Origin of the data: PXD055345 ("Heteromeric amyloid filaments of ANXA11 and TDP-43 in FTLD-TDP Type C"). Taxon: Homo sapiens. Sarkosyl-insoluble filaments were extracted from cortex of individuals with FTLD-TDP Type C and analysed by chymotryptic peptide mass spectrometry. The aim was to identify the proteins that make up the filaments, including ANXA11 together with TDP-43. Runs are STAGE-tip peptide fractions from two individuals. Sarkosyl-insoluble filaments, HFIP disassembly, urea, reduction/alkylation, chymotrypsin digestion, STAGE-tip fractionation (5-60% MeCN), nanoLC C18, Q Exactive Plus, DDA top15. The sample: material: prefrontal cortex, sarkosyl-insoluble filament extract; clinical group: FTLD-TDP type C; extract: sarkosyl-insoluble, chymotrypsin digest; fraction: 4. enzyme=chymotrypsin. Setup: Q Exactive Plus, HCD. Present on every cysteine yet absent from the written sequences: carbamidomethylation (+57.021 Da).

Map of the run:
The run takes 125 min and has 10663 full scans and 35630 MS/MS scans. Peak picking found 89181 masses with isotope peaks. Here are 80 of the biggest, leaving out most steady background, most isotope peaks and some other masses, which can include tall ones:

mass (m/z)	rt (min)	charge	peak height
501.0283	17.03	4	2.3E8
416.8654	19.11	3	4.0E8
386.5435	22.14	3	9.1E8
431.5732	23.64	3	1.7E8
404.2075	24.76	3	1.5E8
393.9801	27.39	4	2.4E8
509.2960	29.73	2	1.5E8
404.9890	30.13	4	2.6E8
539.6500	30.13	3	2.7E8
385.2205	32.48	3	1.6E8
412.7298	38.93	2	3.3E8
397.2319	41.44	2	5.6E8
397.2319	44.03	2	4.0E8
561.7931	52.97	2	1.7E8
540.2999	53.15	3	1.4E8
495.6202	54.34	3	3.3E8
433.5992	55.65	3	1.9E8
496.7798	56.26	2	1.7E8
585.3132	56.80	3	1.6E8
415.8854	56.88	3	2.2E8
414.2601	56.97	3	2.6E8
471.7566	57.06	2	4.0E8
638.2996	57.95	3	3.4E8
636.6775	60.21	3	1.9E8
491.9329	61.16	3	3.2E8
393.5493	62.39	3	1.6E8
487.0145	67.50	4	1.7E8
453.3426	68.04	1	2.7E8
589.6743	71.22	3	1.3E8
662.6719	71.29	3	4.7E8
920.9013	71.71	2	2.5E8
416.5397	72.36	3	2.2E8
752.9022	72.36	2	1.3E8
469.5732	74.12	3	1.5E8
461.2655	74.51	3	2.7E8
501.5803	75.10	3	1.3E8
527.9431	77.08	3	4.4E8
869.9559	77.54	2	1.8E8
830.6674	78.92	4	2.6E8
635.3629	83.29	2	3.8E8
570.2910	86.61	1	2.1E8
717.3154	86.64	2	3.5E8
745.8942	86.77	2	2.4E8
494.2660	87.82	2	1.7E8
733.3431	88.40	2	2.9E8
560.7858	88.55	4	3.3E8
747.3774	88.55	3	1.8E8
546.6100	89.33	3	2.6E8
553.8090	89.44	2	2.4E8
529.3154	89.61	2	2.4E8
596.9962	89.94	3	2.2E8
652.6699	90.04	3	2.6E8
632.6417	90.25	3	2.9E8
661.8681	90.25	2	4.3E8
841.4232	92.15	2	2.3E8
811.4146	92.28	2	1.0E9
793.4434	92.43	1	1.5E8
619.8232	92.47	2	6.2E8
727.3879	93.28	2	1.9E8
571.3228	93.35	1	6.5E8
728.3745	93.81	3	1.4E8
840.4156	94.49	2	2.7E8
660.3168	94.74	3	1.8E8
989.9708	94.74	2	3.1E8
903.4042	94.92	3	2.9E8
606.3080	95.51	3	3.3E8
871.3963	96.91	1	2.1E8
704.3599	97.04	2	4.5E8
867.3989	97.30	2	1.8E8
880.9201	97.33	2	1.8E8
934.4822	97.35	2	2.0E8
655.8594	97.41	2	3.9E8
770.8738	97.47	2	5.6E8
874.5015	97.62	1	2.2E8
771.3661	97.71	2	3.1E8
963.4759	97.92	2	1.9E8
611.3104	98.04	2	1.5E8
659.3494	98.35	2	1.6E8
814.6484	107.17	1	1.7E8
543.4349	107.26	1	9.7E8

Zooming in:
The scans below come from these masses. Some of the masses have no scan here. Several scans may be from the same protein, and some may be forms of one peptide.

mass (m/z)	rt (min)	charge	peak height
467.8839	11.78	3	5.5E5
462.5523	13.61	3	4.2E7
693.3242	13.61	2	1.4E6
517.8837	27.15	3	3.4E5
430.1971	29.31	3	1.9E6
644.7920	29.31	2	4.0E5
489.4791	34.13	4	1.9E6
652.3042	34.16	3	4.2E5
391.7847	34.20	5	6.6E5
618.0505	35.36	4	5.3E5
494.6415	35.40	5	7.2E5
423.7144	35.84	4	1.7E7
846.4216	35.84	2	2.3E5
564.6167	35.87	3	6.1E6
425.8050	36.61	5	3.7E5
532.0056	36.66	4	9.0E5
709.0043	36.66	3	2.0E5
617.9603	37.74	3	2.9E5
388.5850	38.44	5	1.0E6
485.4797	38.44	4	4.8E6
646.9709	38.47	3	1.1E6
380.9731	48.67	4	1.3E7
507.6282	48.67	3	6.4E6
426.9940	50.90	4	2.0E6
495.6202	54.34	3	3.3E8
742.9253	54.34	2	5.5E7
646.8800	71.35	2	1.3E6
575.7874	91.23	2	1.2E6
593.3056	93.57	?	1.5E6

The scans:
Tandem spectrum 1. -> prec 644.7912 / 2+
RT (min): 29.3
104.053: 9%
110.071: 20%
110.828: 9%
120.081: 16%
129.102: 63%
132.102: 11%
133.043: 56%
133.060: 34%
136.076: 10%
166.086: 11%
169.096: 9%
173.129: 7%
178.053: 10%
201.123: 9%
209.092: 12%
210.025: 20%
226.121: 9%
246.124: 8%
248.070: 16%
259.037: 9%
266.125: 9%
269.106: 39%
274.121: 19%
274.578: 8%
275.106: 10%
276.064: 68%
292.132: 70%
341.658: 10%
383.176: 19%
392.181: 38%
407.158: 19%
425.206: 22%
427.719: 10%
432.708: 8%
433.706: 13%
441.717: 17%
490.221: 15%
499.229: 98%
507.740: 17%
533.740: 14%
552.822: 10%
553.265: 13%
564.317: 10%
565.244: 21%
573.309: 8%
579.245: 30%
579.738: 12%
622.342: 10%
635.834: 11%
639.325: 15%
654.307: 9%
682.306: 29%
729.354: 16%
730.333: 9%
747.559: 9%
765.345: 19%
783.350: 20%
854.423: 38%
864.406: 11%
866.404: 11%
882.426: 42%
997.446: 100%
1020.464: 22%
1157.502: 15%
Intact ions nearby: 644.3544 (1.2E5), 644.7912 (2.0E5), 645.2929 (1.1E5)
Best match: MHRQETVDCL [0.99]
Source protein: Calcium/calmodulin-dependent protein kinase type II subunit alpha (CAMK2A, Q9UQM7) (or a close relative)
Peak identities: y(1) 132.10; y(2) 292.13; y(3) 407.16; y(8) 1020.46; b(2) 269.11; b(3) 425.21; b(4) 553.27; b(5) 682.31; b(5) 2+ 341.66; b(6) 783.35; b(6) 2+ 392.18; b(7) 882.43; b(7) 2+ 441.72; b(8) 997.45; b(8) 2+ 499.23; b(9) 2+ 579.25; y(2)-H2O 274.12; b(6)-H2O 765.35; b(6)-H2O 2+ 383.18; b(7)-H2O 864.41; b(7)-H2O 2+ 432.71; b(8)-H2O 2+ 490.22; a(7) 854.42; internal TV-CO 173.13; internal TV 201.12; internal DC-CO 248.07; internal DC 276.06; imm. M 104.05; imm. H 110.07; imm. C(cam) 133.04

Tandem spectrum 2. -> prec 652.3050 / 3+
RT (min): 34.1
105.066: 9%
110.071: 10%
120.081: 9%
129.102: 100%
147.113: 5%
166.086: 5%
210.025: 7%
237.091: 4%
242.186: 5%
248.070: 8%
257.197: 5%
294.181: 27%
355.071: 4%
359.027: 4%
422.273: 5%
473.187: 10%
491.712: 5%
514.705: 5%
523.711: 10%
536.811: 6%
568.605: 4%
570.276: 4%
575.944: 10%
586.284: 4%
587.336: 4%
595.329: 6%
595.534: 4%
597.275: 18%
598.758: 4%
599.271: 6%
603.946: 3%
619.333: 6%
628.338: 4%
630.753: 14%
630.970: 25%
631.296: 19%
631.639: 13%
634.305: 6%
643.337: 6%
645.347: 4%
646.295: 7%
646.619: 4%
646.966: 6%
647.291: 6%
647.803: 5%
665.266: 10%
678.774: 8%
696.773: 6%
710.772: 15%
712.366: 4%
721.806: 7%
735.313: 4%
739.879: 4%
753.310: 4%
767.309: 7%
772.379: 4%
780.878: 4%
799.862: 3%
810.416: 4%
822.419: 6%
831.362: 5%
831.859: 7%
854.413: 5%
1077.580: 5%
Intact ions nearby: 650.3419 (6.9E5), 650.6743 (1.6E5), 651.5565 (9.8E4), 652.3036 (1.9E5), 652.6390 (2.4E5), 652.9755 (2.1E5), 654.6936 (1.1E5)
Best match: SCM[Oxidation]HRQETVDCLKKF [0.98]
Source protein: Calcium/calmodulin-dependent protein kinase type II subunit alpha (CAMK2A, Q9UQM7)
Peak identities: y(1) 166.09; y(2) 294.18; y(3) 422.27; y(6) 810.42; y(11) 2+ 712.37; y(13) 2+ 854.41; b(2) 248.07; b(7) 2+ 473.19; b(8) 2+ 523.71; b(10) 2+ 630.75; b(11) 2+ 710.77; b(12) 2+ 767.31; b(13) 2+ 831.36; y(12)-NH3 2+ 772.38; y(13)-CH4SO 2+ 822.42; b(8)-H2O 2+ 514.71; precursor-CH4SO 3+ 630.97; precursor-H2O 3+ 646.30; precursor-NH3 3+ 646.62; imm. H 110.07; imm. F 120.08; b(13) 2+ iso1 831.86

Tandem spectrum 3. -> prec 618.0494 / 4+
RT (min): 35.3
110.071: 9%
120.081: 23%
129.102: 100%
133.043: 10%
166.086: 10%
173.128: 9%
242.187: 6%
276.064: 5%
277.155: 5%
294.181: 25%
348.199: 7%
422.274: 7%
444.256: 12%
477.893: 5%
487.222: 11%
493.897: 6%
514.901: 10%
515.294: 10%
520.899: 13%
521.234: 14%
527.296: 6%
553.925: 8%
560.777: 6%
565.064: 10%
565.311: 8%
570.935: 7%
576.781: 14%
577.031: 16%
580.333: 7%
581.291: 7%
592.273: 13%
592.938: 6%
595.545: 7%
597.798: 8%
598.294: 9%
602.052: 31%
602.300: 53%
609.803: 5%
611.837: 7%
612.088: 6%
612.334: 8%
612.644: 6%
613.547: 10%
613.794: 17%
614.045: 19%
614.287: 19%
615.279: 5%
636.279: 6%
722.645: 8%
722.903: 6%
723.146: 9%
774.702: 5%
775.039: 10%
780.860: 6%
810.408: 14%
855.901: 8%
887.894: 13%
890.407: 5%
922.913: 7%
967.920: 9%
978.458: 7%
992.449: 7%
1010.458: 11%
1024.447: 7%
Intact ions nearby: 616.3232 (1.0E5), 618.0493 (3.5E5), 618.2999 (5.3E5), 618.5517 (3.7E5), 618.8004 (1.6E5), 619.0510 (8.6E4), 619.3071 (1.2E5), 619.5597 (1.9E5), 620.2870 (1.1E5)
Relative to scan 2, this peptide measures about 514.28 Da heavier. The peaks in common include that scan's y(1), y(2), y(3) and y(6). Shifted by that mass, divided by the ion's charge: scan 2's b(8) 2+ to 780.86 (b(13) 2+ here), b(10) 2+ to 887.89 (b(15) 2+ here), b(11) 2+ to 967.92 (b(16) 2+ here), b(12) 2+ to 1024.45 (b(17) 2+ here).
Best match: RSTVASCM[Oxidation]HRQETVDCLKKF [0.98]
Source protein: Calcium/calmodulin-dependent protein kinase type II subunit alpha (CAMK2A, Q9UQM7)
Peak identities: y(1) 166.09; y(2) 294.18; y(3) 422.27; y(5) 2+ 348.20; y(6) 810.41; b(4) 444.26; b(5) 515.29; b(12) 3+ 487.22; b(13) 2+ 780.86; b(13) 3+ 520.90; b(14) 3+ 553.93; b(15) 2+ 887.89; b(15) 3+ 592.27; b(16) 2+ 967.92; b(17) 2+ 1024.45; y(2)-NH3 277.16; precursor-CH4SO 4+ 602.05; precursor-H2O 4+ 613.55; precursor-NH3 4+ 613.79; imm. H 110.07; imm. F 120.08; imm. C(cam) 133.04; b(13) 3+ iso1 521.23; precursor-CH4SO 4+ iso1 602.30; precursor-NH3 4+ iso1 614.05

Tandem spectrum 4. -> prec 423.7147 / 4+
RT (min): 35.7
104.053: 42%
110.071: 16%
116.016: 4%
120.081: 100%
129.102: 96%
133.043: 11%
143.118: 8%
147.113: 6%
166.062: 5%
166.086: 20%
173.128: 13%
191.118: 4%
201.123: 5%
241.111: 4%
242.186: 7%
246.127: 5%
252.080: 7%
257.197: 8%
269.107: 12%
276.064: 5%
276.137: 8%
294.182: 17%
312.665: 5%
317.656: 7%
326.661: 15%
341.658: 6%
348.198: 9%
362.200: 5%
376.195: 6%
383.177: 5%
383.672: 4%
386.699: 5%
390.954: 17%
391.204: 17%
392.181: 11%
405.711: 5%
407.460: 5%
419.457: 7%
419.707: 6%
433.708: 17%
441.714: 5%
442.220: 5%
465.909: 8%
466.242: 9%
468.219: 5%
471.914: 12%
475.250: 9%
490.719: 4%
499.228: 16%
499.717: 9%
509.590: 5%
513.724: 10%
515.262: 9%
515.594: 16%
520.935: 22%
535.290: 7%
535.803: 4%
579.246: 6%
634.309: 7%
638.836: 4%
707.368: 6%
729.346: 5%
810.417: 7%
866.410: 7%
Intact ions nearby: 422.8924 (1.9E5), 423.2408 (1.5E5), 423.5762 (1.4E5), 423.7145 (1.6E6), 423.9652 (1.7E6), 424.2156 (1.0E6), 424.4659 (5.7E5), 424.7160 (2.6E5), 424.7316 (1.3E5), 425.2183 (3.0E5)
Against scan 1, the neutral mass is about 403.26 Da heavier. Shared peaks include that scan's b(2), b(5) 2+, b(6) 2+, b(7) 2+, b(8) 2+ and b(9) 2+. Moved by the same mass: that scan's y(3) to 810.42 (y(6) here).
Best match: MHRQETVDCLKKF [0.99]
Source protein: Calcium/calmodulin-dependent protein kinase type II subunit alpha (CAMK2A, Q9UQM7) (or a close relative)
Peak identities: y(1) 166.09; y(2) 294.18; y(5) 2+ 348.20; y(6) 810.42; y(6) 2+ 405.71; y(11) 3+ 475.25; y(12) 3+ 520.94; y(12) 4+ 390.95; b(2) 269.11; b(5) 2+ 341.66; b(6) 2+ 392.18; b(7) 2+ 441.71; b(8) 2+ 499.23; b(9) 2+ 579.25; b(12) 3+ 509.59; b(6)-H2O 2+ 383.18; b(6)-NH3 2+ 383.67; b(8)-NH3 2+ 490.72; a(2) 241.11; precursor-NH3 4+ 419.46; internal TV-CO 173.13; internal TV 201.12; internal LK 242.19; internal KK 257.20; internal DC 276.06; imm. M 104.05; imm. H 110.07; imm. F 120.08; imm. C(cam) 133.04; y(12) 4+ iso1 391.20; precursor-NH3 4+ iso1 419.71

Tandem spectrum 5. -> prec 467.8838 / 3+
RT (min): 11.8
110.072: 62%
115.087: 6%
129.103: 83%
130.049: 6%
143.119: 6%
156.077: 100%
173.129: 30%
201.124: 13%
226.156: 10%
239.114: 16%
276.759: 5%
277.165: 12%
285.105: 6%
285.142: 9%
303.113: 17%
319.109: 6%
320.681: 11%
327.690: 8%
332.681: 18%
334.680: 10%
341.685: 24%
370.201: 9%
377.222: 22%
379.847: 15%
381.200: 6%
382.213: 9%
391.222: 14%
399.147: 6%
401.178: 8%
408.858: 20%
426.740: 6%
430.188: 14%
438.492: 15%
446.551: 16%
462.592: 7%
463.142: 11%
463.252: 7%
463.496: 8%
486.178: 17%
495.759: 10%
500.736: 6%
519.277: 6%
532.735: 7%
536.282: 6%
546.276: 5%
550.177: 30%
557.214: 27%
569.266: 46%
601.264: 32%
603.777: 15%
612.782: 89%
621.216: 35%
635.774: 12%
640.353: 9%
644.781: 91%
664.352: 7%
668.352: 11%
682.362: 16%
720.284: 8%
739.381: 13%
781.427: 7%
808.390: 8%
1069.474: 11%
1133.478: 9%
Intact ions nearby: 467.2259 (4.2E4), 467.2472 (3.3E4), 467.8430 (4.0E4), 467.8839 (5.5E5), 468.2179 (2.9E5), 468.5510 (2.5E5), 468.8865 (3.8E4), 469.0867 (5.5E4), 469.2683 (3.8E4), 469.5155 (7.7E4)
Best match: ISHRSTVASCM[Oxidation]H [0.99]
Source protein: Calcium/calmodulin-dependent protein kinase type II subunit alpha (CAMK2A, Q9UQM7)
Peak identities: y(1) 156.08; y(2) 303.11; y(3) 463.14; y(4) 550.18; y(5) 621.22; y(6) 720.28; y(9) 2+ 532.74; y(10) 2+ 601.26; y(10) 3+ 401.18; y(11) 2+ 644.78; y(11) 3+ 430.19; b(2) 201.12; b(6) 682.36; b(6) 2+ 341.69; b(7) 781.43; b(7) 2+ 391.22; b(8) 2+ 426.74; y(2)-CH4SO 239.11; y(2)-H2O 285.11; y(3)-CH4SO 399.15; y(4)-CH4SO 486.18; y(5)-CH4SO 557.21; y(9)-CH4SO 2+ 500.74; y(10)-CH4SO 2+ 569.27; y(11)-CH4SO 2+ 612.78; y(11)-H2O 2+ 635.77; b(6)-H2O 664.35; b(6)-H2O 2+ 332.68; b(7)-H2O 2+ 382.21; a(2) 173.13; precursor-CH4SO 3+ 446.55; internal ASC 319.11; internal SHR 381.20; imm. H 110.07

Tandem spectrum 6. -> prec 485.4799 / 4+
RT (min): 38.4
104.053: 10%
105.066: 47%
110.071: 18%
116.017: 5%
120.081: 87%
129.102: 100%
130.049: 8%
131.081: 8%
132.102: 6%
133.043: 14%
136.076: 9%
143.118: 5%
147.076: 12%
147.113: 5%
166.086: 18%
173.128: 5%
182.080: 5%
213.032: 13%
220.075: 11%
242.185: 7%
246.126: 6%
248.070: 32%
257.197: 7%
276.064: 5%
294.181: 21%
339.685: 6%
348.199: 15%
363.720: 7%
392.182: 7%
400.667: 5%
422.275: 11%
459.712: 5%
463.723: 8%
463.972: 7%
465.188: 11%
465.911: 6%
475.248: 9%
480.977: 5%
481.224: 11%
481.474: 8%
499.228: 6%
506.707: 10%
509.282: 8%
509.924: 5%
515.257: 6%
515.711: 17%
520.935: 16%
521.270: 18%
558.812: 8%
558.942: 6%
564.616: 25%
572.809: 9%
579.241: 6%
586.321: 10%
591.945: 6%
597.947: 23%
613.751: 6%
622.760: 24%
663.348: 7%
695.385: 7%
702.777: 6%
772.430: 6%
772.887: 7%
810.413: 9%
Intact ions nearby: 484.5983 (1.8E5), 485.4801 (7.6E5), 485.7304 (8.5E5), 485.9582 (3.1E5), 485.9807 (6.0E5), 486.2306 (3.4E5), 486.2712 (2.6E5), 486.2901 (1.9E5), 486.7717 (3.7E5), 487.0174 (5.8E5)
Relative to scan 2, this peptide measures about 16.00 Da lighter. Recurring here: scan 2's b(2), y(1), y(2), y(3) and y(6). Moved by the same mass, divided by the ion's charge: that scan's b(7) 2+ to 465.19, b(8) 2+ to 515.71, b(10) 2+ to 622.76, b(11) 2+ to 702.78.
Best match: SCMHRQETVDCLKKF [0.99]
Source protein: Calcium/calmodulin-dependent protein kinase type II subunit alpha (CAMK2A, Q9UQM7)
Peak identities: y(1) 166.09; y(2) 294.18; y(3) 422.28; y(5) 695.39; y(5) 2+ 348.20; y(6) 810.41; y(11) 3+ 475.25; y(12) 3+ 520.94; y(13) 3+ 564.62; y(14) 4+ 463.72; b(2) 248.07; b(6) 2+ 400.67; b(7) 2+ 465.19; b(8) 2+ 515.71; b(10) 2+ 622.76; b(11) 2+ 702.78; b(14) 3+ 591.95; y(5)-NH3 2+ 339.69; b(8)-H2O 2+ 506.71; b(10)-H2O 2+ 613.75; a(2) 220.08; precursor-H2O 4+ 480.98; precursor-NH3 4+ 481.22; internal LK 242.19; internal KK 257.20; internal DC 276.06; internal RQET 515.26; imm. M 104.05; imm. H 110.07; imm. F 120.08; imm. C(cam) 133.04; y(14) 4+ iso1 463.97; precursor-NH3 4+ iso1 481.47; y(12) 3+ iso1 521.27

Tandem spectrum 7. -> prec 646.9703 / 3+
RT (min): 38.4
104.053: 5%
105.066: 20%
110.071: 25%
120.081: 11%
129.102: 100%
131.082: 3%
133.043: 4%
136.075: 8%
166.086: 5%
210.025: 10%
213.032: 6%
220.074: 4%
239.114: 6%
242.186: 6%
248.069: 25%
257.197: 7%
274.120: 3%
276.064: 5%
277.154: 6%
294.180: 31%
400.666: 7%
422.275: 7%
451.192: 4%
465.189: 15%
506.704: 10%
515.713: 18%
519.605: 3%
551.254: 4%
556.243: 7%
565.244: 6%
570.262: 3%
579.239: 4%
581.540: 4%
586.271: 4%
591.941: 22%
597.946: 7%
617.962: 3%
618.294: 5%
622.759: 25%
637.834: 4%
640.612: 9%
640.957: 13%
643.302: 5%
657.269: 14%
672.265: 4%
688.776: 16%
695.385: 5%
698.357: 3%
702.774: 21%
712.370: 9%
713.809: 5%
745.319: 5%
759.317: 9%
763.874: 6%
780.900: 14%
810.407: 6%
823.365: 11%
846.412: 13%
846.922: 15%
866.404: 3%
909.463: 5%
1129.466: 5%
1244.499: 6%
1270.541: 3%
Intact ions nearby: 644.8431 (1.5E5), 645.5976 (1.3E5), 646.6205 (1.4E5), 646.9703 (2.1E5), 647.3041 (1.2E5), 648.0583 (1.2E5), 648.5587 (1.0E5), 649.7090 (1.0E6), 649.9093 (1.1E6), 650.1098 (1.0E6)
The same neutral mass as scan 6, at another charge and at about the same time. Shared peaks include scan 6's b(8) 2+, b(10) 2+, b(11) 2+, y(1), y(2), y(3), y(5) and y(6).
Best match: SCMHRQETVDCLKKF [0.99]
Source protein: Calcium/calmodulin-dependent protein kinase type II subunit alpha (CAMK2A, Q9UQM7)
Peak identities: y(1) 166.09; y(2) 294.18; y(3) 422.28; y(5) 695.39; y(6) 810.41; y(11) 2+ 712.37; y(12) 2+ 780.90; y(13) 2+ 846.41; y(14) 3+ 617.96; b(2) 248.07; b(5) 672.27; b(6) 2+ 400.67; b(7) 2+ 465.19; b(8) 2+ 515.71; b(9) 2+ 565.24; b(10) 1244.50; b(10) 2+ 622.76; b(11) 2+ 702.77; b(12) 2+ 759.32; b(13) 2+ 823.37; y(2)-NH3 277.15; b(8)-H2O 2+ 506.70; b(9)-H2O 2+ 556.24; a(2) 220.07; precursor-H2O 3+ 640.96; internal LK 242.19; internal KK 257.20; internal CL 274.12; internal DC 276.06; imm. M 104.05; imm. H 110.07; imm. F 120.08; imm. C(cam) 133.04; y(14) 3+ iso1 618.29; y(13) 2+ iso1 846.92

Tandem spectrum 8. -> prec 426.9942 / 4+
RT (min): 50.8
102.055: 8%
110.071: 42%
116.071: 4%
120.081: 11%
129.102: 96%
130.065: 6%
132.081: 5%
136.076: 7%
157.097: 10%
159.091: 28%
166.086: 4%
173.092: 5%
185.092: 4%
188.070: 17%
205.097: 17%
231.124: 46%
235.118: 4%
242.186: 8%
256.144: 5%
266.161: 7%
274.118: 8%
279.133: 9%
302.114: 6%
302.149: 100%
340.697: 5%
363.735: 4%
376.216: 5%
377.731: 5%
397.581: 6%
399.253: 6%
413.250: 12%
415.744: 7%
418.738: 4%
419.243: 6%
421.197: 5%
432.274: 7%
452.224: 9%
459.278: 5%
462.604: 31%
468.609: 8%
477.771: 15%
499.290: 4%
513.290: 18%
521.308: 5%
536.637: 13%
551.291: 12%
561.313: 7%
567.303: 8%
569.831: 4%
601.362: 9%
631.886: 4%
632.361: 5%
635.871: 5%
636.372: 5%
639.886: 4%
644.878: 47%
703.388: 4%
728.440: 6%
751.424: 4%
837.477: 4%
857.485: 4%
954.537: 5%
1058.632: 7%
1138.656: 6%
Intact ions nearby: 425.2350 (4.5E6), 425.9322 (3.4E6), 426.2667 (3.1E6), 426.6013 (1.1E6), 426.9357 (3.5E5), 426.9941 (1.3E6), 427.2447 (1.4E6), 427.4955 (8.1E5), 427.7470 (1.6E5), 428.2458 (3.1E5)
Best match: PSKRITAAEALKHPW [0.75]; else PAKRITASEALKHPW [0.20]
The evidence is split between these peptides.
Source protein: Calcium/calmodulin-dependent protein kinase type II subunit alpha (CAMK2A, Q9UQM7), if the peptide is right
Peak identities (best match): y(1) 205.10; y(2) 302.15; y(4) 567.30; y(5) 2+ 340.70; y(6) 751.42; y(6) 2+ 376.22; y(14) 3+ 536.64; b(2) 185.09; b(3) 2+ 157.10; b(7) 2+ 377.73; b(8) 2+ 413.25; b(9) 954.54; b(9) 2+ 477.77; b(10) 2+ 513.29; b(11) 1138.66; b(11) 2+ 569.83; b(13) 3+ 468.61; y(3)-H2O 421.20; b(11)-NH3 2+ 561.31; internal TA 173.09; internal HP 235.12; internal LK 242.19; internal KH 266.16; imm. E 102.06; imm. H 110.07; imm. W 159.09

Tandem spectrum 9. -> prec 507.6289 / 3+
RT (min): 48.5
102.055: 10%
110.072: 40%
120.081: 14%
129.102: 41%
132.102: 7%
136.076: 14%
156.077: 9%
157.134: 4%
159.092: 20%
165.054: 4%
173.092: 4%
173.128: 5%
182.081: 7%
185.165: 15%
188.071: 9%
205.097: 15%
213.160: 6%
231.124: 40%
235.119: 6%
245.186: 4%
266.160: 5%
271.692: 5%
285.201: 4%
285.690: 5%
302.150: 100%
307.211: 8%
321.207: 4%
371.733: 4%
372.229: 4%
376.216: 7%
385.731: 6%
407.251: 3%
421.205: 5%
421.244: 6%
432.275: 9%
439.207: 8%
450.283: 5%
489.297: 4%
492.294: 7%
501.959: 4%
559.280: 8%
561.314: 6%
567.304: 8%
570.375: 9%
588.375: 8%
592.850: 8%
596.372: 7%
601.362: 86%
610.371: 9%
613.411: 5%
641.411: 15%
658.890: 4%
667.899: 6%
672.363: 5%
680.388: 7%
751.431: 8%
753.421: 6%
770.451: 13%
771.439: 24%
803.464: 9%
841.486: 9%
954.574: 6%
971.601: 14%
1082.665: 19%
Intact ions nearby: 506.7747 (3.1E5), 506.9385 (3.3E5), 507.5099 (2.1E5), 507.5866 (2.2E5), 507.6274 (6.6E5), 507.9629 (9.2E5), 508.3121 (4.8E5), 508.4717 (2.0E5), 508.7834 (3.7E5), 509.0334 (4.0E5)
Best match: KRITAAEALKHPW [0.99]
Source protein: Calcium/calmodulin-dependent protein kinase type II subunit alpha (CAMK2A, Q9UQM7)
Peak identities: y(1) 205.10; y(2) 302.15; y(3) 439.21; y(4) 567.30; y(5) 680.39; y(6) 751.43; y(6) 2+ 376.22; b(2) 285.20; b(5) 570.38; b(5) 2+ 285.69; b(6) 641.41; b(6) 2+ 321.21; b(7) 770.45; b(7) 2+ 385.73; b(8) 841.49; b(8) 2+ 421.24; b(9) 954.57; b(10) 1082.67; b(11) 2+ 610.37; b(12) 2+ 658.89; b(7)-NH3 753.42; b(11)-H2O 2+ 601.36; a(6) 613.41; precursor-NH3 3+ 501.96; internal TA 173.09; internal HP 235.12; internal KH 266.16; internal ALKH 450.28; imm. E 102.06; imm. H 110.07; imm. W 159.09

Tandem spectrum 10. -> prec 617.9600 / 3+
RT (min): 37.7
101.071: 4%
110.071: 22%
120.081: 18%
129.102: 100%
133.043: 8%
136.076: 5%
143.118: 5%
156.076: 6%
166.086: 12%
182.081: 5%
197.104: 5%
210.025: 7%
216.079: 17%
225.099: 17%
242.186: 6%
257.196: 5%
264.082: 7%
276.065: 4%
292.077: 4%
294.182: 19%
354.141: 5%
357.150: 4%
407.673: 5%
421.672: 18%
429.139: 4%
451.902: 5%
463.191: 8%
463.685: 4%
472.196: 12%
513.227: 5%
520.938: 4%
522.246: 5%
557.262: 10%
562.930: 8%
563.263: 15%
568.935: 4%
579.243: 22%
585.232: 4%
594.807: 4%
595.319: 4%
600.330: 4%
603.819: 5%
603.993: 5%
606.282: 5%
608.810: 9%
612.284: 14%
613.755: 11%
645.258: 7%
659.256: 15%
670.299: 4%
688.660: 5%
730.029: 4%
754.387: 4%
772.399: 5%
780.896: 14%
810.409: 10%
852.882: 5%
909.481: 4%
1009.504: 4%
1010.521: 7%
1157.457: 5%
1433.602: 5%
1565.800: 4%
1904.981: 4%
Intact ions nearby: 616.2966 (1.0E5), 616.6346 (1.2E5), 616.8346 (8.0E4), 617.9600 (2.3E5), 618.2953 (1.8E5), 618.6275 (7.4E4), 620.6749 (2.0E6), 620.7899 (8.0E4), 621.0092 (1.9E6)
Against scan 7, the neutral mass is about 87.03 Da lighter. Shared peaks include scan 7's y(1), y(2), y(6) and y(12) 2+. Shifted by that mass, divided by the ion's charge: that scan's b(5) to 585.23 (b(4) here), b(6) 2+ to 357.15 (b(5) 2+ here), b(7) 2+ to 421.67 (b(6) 2+ here), b(8) 2+ to 472.20 (b(7) 2+ here), b(10) 2+ to 579.24 (b(9) 2+ here).
Best match: CMHRQETVDCLKKF [0.99]
Source protein: Calcium/calmodulin-dependent protein kinase type II subunit alpha (CAMK2A, Q9UQM7)
Peak identities: y(1) 166.09; y(2) 294.18; y(6) 810.41; y(7) 909.48; y(8) 1010.52; y(12) 2+ 780.90; y(12) 3+ 520.94; b(2) 292.08; b(3) 429.14; b(4) 585.23; b(5) 2+ 357.15; b(6) 2+ 421.67; b(7) 2+ 472.20; b(9) 2+ 579.24; b(10) 2+ 659.26; b(7)-H2O 2+ 463.19; b(7)-NH3 2+ 463.69; a(1) 133.04; a(2) 264.08; precursor-NH3 3+ 612.28; internal LK 242.19; internal KK 257.20; internal DC 276.07; imm. Q 101.07; imm. H 110.07; imm. F 120.08

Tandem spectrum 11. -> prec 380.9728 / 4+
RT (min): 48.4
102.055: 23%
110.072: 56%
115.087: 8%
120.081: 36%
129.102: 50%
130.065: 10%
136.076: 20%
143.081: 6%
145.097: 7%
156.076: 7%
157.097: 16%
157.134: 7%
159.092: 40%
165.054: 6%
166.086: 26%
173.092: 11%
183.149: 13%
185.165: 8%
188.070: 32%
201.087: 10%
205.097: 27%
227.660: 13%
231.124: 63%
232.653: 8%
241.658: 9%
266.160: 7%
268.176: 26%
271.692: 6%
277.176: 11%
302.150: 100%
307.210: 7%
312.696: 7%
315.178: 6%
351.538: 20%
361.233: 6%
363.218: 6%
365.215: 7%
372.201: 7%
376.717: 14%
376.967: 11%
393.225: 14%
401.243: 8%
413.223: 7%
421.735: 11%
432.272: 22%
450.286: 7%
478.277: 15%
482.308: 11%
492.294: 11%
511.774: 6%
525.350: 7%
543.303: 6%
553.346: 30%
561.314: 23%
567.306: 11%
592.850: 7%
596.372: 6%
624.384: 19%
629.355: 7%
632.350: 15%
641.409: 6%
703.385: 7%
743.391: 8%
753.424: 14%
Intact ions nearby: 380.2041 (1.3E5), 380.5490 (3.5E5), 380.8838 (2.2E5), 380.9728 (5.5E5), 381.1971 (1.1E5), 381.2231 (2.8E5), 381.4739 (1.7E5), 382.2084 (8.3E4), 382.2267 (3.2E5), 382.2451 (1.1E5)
The same neutral mass as scan 9, in a different charge state and at about the same time. The peaks in common include that scan's b(6), y(1), y(2) and y(4).
Best match: KRITAAEALKHPW [0.90]
Source protein: Calcium/calmodulin-dependent protein kinase type II subunit alpha (CAMK2A, Q9UQM7)
Peak identities: y(1) 205.10; y(2) 302.15; y(4) 567.31; y(9) 2+ 511.77; b(6) 641.41; b(2)-NH3 268.18; b(4)-NH3 482.31; b(4)-NH3 2+ 241.66; b(5)-NH3 553.35; b(5)-NH3 2+ 277.18; b(6)-NH3 624.38; b(6)-NH3 2+ 312.70; b(7)-NH3 753.42; precursor-NH3 4+ 376.72; imm. E 102.06; imm. H 110.07; imm. W 159.09; precursor-NH3 4+ iso1 376.97

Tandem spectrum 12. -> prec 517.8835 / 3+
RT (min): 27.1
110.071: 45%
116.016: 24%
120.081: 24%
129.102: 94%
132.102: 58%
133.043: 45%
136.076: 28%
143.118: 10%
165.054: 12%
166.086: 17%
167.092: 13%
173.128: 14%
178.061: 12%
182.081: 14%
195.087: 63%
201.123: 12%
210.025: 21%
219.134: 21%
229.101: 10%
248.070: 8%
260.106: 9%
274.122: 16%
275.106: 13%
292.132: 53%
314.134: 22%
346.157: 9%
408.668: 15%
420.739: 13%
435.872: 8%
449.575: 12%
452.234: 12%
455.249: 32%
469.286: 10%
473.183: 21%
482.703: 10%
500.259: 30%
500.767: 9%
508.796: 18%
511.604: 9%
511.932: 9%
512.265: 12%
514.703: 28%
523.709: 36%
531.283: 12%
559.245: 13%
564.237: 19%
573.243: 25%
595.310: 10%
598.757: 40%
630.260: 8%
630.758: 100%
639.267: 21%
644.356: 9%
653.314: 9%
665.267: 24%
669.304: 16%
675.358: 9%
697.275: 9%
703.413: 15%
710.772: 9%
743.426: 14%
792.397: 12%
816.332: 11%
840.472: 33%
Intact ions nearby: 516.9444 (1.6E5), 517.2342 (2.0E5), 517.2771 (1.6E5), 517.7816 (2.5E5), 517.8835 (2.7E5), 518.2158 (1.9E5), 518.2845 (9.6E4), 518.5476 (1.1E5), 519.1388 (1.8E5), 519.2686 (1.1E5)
Relative to scan 2, the neutral mass is about 403.26 Da lighter. The peaks in common include that scan's b(2), b(7) 2+, b(8) 2+, b(10) 2+ and b(11) 2+.
Best match: SCM[Oxidation]HRQETVDCL [0.98]
Source protein: Calcium/calmodulin-dependent protein kinase type II subunit alpha (CAMK2A, Q9UQM7)
Peak identities: y(1) 132.10; y(2) 292.13; b(2) 248.07; b(6) 2+ 408.67; b(7) 2+ 473.18; b(8) 2+ 523.71; b(9) 2+ 573.24; b(10) 2+ 630.76; b(11) 2+ 710.77; y(2)-H2O 274.12; b(8)-H2O 2+ 514.70; b(9)-H2O 2+ 564.24; imm. H 110.07; imm. C(cam) 133.04

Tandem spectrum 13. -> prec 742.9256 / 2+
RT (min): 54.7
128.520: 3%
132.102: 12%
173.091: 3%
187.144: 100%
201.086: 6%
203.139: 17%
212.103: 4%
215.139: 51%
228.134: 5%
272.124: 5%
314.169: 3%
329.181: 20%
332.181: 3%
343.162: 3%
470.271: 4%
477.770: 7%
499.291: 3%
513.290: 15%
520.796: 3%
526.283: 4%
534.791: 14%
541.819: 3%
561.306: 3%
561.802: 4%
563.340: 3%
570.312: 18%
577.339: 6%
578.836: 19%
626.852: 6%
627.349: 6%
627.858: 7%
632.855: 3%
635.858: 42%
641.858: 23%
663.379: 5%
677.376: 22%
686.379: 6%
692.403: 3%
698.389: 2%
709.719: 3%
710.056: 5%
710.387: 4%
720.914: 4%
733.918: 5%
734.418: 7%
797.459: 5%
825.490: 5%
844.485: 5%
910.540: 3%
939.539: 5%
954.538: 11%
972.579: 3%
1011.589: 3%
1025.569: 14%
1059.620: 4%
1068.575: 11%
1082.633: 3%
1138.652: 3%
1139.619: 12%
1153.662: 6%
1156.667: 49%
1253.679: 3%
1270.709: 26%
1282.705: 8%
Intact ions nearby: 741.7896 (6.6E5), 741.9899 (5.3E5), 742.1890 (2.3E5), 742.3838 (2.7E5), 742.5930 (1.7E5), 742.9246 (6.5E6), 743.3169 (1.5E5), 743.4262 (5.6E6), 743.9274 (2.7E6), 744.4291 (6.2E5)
Best match: TINPSKRITAAEAL [0.99]
Source protein: Calcium/calmodulin-dependent protein kinase type II subunit alpha (CAMK2A, Q9UQM7)
Peak identities: y(1) 132.10; y(2) 203.14; y(3) 332.18; y(8) 844.49; y(9) 972.58; y(10) 1059.62; y(11) 1156.67; y(11) 2+ 578.84; y(12) 1270.71; y(12) 2+ 635.86; y(13) 2+ 692.40; b(2) 215.14; b(3) 329.18; b(7) 797.46; b(8) 910.54; b(9) 1011.59; b(10) 1082.63; b(10) 2+ 541.82; b(11) 1153.66; b(11) 2+ 577.34; b(12) 1282.71; b(12) 2+ 641.86; b(13) 2+ 677.38; y(3)-H2O 314.17; y(11)-H2O 1138.65; y(12)-NH3 1253.68; y(12)-H2O 2+ 626.85; y(12)-NH3 2+ 627.35; b(12)-H2O 2+ 632.86; a(2) 187.14; precursor-H2O 2+ 733.92; precursor-NH3 2+ 734.42; internal TA 173.09; internal AE 201.09; internal NP 212.10; internal IN 228.13; internal AAE 272.12; internal AAEA 343.16

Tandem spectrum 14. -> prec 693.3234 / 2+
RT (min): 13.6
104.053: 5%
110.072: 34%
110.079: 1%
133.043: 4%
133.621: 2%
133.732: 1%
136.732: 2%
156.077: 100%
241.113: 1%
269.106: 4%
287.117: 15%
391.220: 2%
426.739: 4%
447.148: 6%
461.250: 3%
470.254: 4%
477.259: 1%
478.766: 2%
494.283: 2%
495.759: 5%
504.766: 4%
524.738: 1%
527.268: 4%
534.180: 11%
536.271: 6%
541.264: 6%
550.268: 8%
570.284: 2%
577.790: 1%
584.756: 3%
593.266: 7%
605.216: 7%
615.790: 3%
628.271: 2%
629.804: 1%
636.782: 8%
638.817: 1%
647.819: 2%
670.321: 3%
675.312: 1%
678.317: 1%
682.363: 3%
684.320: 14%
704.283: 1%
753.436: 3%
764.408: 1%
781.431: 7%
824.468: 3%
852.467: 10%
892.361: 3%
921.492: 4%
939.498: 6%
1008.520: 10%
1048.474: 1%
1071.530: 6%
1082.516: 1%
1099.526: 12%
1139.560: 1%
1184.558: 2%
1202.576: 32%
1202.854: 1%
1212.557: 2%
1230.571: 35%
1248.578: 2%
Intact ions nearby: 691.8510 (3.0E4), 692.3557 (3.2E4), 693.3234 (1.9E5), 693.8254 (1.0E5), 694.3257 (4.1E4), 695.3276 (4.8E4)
Against scan 5, this peptide measures about 16.00 Da lighter. The peaks in common include that scan's b(6), b(7), b(7) 2+, b(8) 2+ and y(1). Moved by the same mass: that scan's y(2) to 287.12, y(3) to 447.15, y(4) to 534.18, y(5) to 605.22, y(6) to 704.28.
Best match: ISHRSTVASCMH [0.99]
Source protein: Calcium/calmodulin-dependent protein kinase type II subunit alpha (CAMK2A, Q9UQM7)
Peak identities: y(1) 156.08; y(2) 287.12; y(3) 447.15; y(4) 534.18; y(5) 605.22; y(6) 704.28; y(8) 892.36; y(9) 1048.47; y(9) 2+ 524.74; y(10) 2+ 593.27; y(11) 2+ 636.78; b(4) 494.28; b(6) 682.36; b(7) 781.43; b(7) 2+ 391.22; b(8) 852.47; b(8) 2+ 426.74; b(9) 939.50; b(9) 2+ 470.25; b(10) 1099.53; b(10) 2+ 550.27; b(11) 1230.57; b(11) 2+ 615.79; y(2)-H2O 269.11; y(10)-NH3 2+ 584.76; y(11)-NH3 2+ 628.27; b(4)-NH3 477.26; b(7)-NH3 764.41; b(9)-H2O 921.49; b(9)-H2O 2+ 461.25; b(10)-H2O 2+ 541.26; b(11)-H2O 1212.56; a(7) 753.44; a(8) 824.47; a(10) 1071.53; a(11) 1202.58; precursor-H2O 2+ 684.32; imm. M 104.05; imm. H 110.07; imm. C(cam) 133.04

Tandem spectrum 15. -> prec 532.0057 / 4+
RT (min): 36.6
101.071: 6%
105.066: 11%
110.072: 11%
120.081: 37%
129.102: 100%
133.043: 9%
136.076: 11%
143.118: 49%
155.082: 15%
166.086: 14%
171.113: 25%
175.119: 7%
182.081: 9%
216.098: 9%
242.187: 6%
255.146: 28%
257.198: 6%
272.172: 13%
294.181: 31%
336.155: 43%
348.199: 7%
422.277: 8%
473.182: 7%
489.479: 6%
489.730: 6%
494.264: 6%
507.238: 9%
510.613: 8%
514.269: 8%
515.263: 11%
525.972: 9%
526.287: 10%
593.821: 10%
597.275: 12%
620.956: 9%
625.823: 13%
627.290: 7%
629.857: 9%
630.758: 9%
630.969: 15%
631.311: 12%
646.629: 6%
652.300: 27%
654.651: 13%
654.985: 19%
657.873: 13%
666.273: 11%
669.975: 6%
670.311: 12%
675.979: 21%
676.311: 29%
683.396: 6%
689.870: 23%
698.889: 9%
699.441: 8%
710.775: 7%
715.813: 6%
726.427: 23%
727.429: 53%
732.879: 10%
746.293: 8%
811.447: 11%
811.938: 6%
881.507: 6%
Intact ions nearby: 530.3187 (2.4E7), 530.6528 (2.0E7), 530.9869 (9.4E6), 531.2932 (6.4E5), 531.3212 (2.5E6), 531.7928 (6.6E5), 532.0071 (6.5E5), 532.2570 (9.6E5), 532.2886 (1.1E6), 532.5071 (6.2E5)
Relative to scan 2, this peptide measures about 170.10 Da heavier. Shared peaks include scan 2's y(1), y(2) and y(3). Shifted by that mass, divided by the ion's charge: scan 2's b(10) 2+ to 715.81 (b(12) 2+ here).
Best match: VASCM[Oxidation]HRQETVDCLKKF [0.90]
Source protein: Calcium/calmodulin-dependent protein kinase type II subunit alpha (CAMK2A, Q9UQM7)
Peak identities: y(1) 166.09; y(2) 294.18; y(3) 422.28; y(5) 2+ 348.20; y(15) 3+ 652.30; y(15) 4+ 489.48; y(16) 3+ 675.98; y(16) 4+ 507.24; b(2) 171.11; b(12) 2+ 715.81; a(2) 143.12; imm. Q 101.07; imm. H 110.07; imm. F 120.08; imm. C(cam) 133.04; y(15) 4+ iso1 489.73; y(16) 3+ iso1 676.31

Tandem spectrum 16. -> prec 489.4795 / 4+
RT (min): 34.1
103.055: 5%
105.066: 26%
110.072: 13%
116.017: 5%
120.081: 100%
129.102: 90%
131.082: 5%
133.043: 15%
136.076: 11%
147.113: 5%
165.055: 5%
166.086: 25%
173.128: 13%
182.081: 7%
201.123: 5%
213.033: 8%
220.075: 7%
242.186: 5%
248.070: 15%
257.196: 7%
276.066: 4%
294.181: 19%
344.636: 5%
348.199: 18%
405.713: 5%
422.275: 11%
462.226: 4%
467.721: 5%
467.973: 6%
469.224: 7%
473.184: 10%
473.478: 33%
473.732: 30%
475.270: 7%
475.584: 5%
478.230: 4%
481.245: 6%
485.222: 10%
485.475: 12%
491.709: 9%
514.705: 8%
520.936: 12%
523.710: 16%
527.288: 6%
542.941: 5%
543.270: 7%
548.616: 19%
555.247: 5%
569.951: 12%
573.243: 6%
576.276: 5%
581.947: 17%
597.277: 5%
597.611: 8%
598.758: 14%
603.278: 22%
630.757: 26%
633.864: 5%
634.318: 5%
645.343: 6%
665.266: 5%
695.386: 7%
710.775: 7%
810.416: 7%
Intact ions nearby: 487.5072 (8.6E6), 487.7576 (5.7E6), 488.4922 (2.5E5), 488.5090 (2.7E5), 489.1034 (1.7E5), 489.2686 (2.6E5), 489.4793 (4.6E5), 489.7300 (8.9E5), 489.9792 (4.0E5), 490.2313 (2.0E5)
The same neutral mass as scan 2, at another charge and at about the same time. Shared peaks include scan 2's b(7) 2+, b(8) 2+, b(10) 2+, b(11) 2+, y(1), y(2), y(3) and y(6).
Best match: SCM[Oxidation]HRQETVDCLKKF [0.98]
Source protein: Calcium/calmodulin-dependent protein kinase type II subunit alpha (CAMK2A, Q9UQM7)
Peak identities: y(1) 166.09; y(2) 294.18; y(3) 422.28; y(5) 695.39; y(5) 2+ 348.20; y(6) 810.42; y(6) 2+ 405.71; y(10) 2+ 634.32; y(12) 3+ 520.94; y(13) 3+ 569.95; y(14) 4+ 467.72; b(2) 248.07; b(5) 2+ 344.64; b(7) 2+ 473.18; b(8) 2+ 523.71; b(9) 2+ 573.24; b(10) 2+ 630.76; b(11) 2+ 710.78; b(14) 3+ 597.28; b(8)-H2O 2+ 514.71; a(2) 220.08; precursor-CH4SO 4+ 473.48; precursor-NH3 4+ 485.22; internal TV-CO 173.13; internal TV 201.12; internal LK 242.19; internal KK 257.20; internal DC 276.07; imm. H 110.07; imm. F 120.08; imm. C(cam) 133.04; y(14) 4+ iso1 467.97; precursor-CH4SO 4+ iso1 473.73; precursor-NH3 4+ iso1 485.48; b(14) 3+ iso1 597.61

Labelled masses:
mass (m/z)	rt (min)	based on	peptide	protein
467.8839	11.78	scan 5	ISHRSTVASCM[Oxidation]H	CAMK2A
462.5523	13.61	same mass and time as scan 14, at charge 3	ISHRSTVASCMH	CAMK2A
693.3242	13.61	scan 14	ISHRSTVASCMH	CAMK2A
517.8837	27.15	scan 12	SCM[Oxidation]HRQETVDCL	CAMK2A
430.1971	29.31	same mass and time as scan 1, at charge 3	MHRQETVDCL	CAMK2A (or a close relative)
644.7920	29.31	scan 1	MHRQETVDCL	CAMK2A (or a close relative)
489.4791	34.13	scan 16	SCM[Oxidation]HRQETVDCLKKF	CAMK2A
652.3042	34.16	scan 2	SCM[Oxidation]HRQETVDCLKKF	CAMK2A
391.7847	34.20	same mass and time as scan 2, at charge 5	SCM[Oxidation]HRQETVDCLKKF	CAMK2A
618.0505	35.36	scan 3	RSTVASCM[Oxidation]HRQETVDCLKKF	CAMK2A
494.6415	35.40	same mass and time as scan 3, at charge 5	RSTVASCM[Oxidation]HRQETVDCLKKF	CAMK2A
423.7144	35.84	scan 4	MHRQETVDCLKKF	CAMK2A (or a close relative)
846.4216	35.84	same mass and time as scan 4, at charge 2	MHRQETVDCLKKF	CAMK2A (or a close relative)
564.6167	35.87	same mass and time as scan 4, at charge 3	MHRQETVDCLKKF	CAMK2A (or a close relative)
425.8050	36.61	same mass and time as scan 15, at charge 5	VASCM[Oxidation]HRQETVDCLKKF	CAMK2A
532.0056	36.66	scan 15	VASCM[Oxidation]HRQETVDCLKKF	CAMK2A
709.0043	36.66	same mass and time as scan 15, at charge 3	VASCM[Oxidation]HRQETVDCLKKF	CAMK2A
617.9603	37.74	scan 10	CMHRQETVDCLKKF	CAMK2A
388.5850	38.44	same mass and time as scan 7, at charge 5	SCMHRQETVDCLKKF	CAMK2A
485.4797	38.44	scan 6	SCMHRQETVDCLKKF	CAMK2A
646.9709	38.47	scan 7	SCMHRQETVDCLKKF	CAMK2A
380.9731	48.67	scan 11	KRITAAEALKHPW	CAMK2A
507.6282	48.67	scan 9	KRITAAEALKHPW	CAMK2A
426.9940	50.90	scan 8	PSKRITAAEALKHPW (uncertain)	CAMK2A, if the peptide is right
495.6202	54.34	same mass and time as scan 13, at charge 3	TINPSKRITAAEAL	CAMK2A
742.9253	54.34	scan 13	TINPSKRITAAEAL	CAMK2A
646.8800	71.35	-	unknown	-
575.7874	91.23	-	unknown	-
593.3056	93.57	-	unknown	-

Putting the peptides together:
- Scans 1, 2, 3, 4, 5, 6, 7, 9, 10, 11, 12, 13, 14, 15 and 16: 10 peptides of Calcium/calmodulin-dependent protein kinase type II subunit alpha (CAMK2A, Q9UQM7). These scans cover residues 253-293 of its 478 residues. 2 of the peptides could also come from a close relative. Scan 8 may belong here too.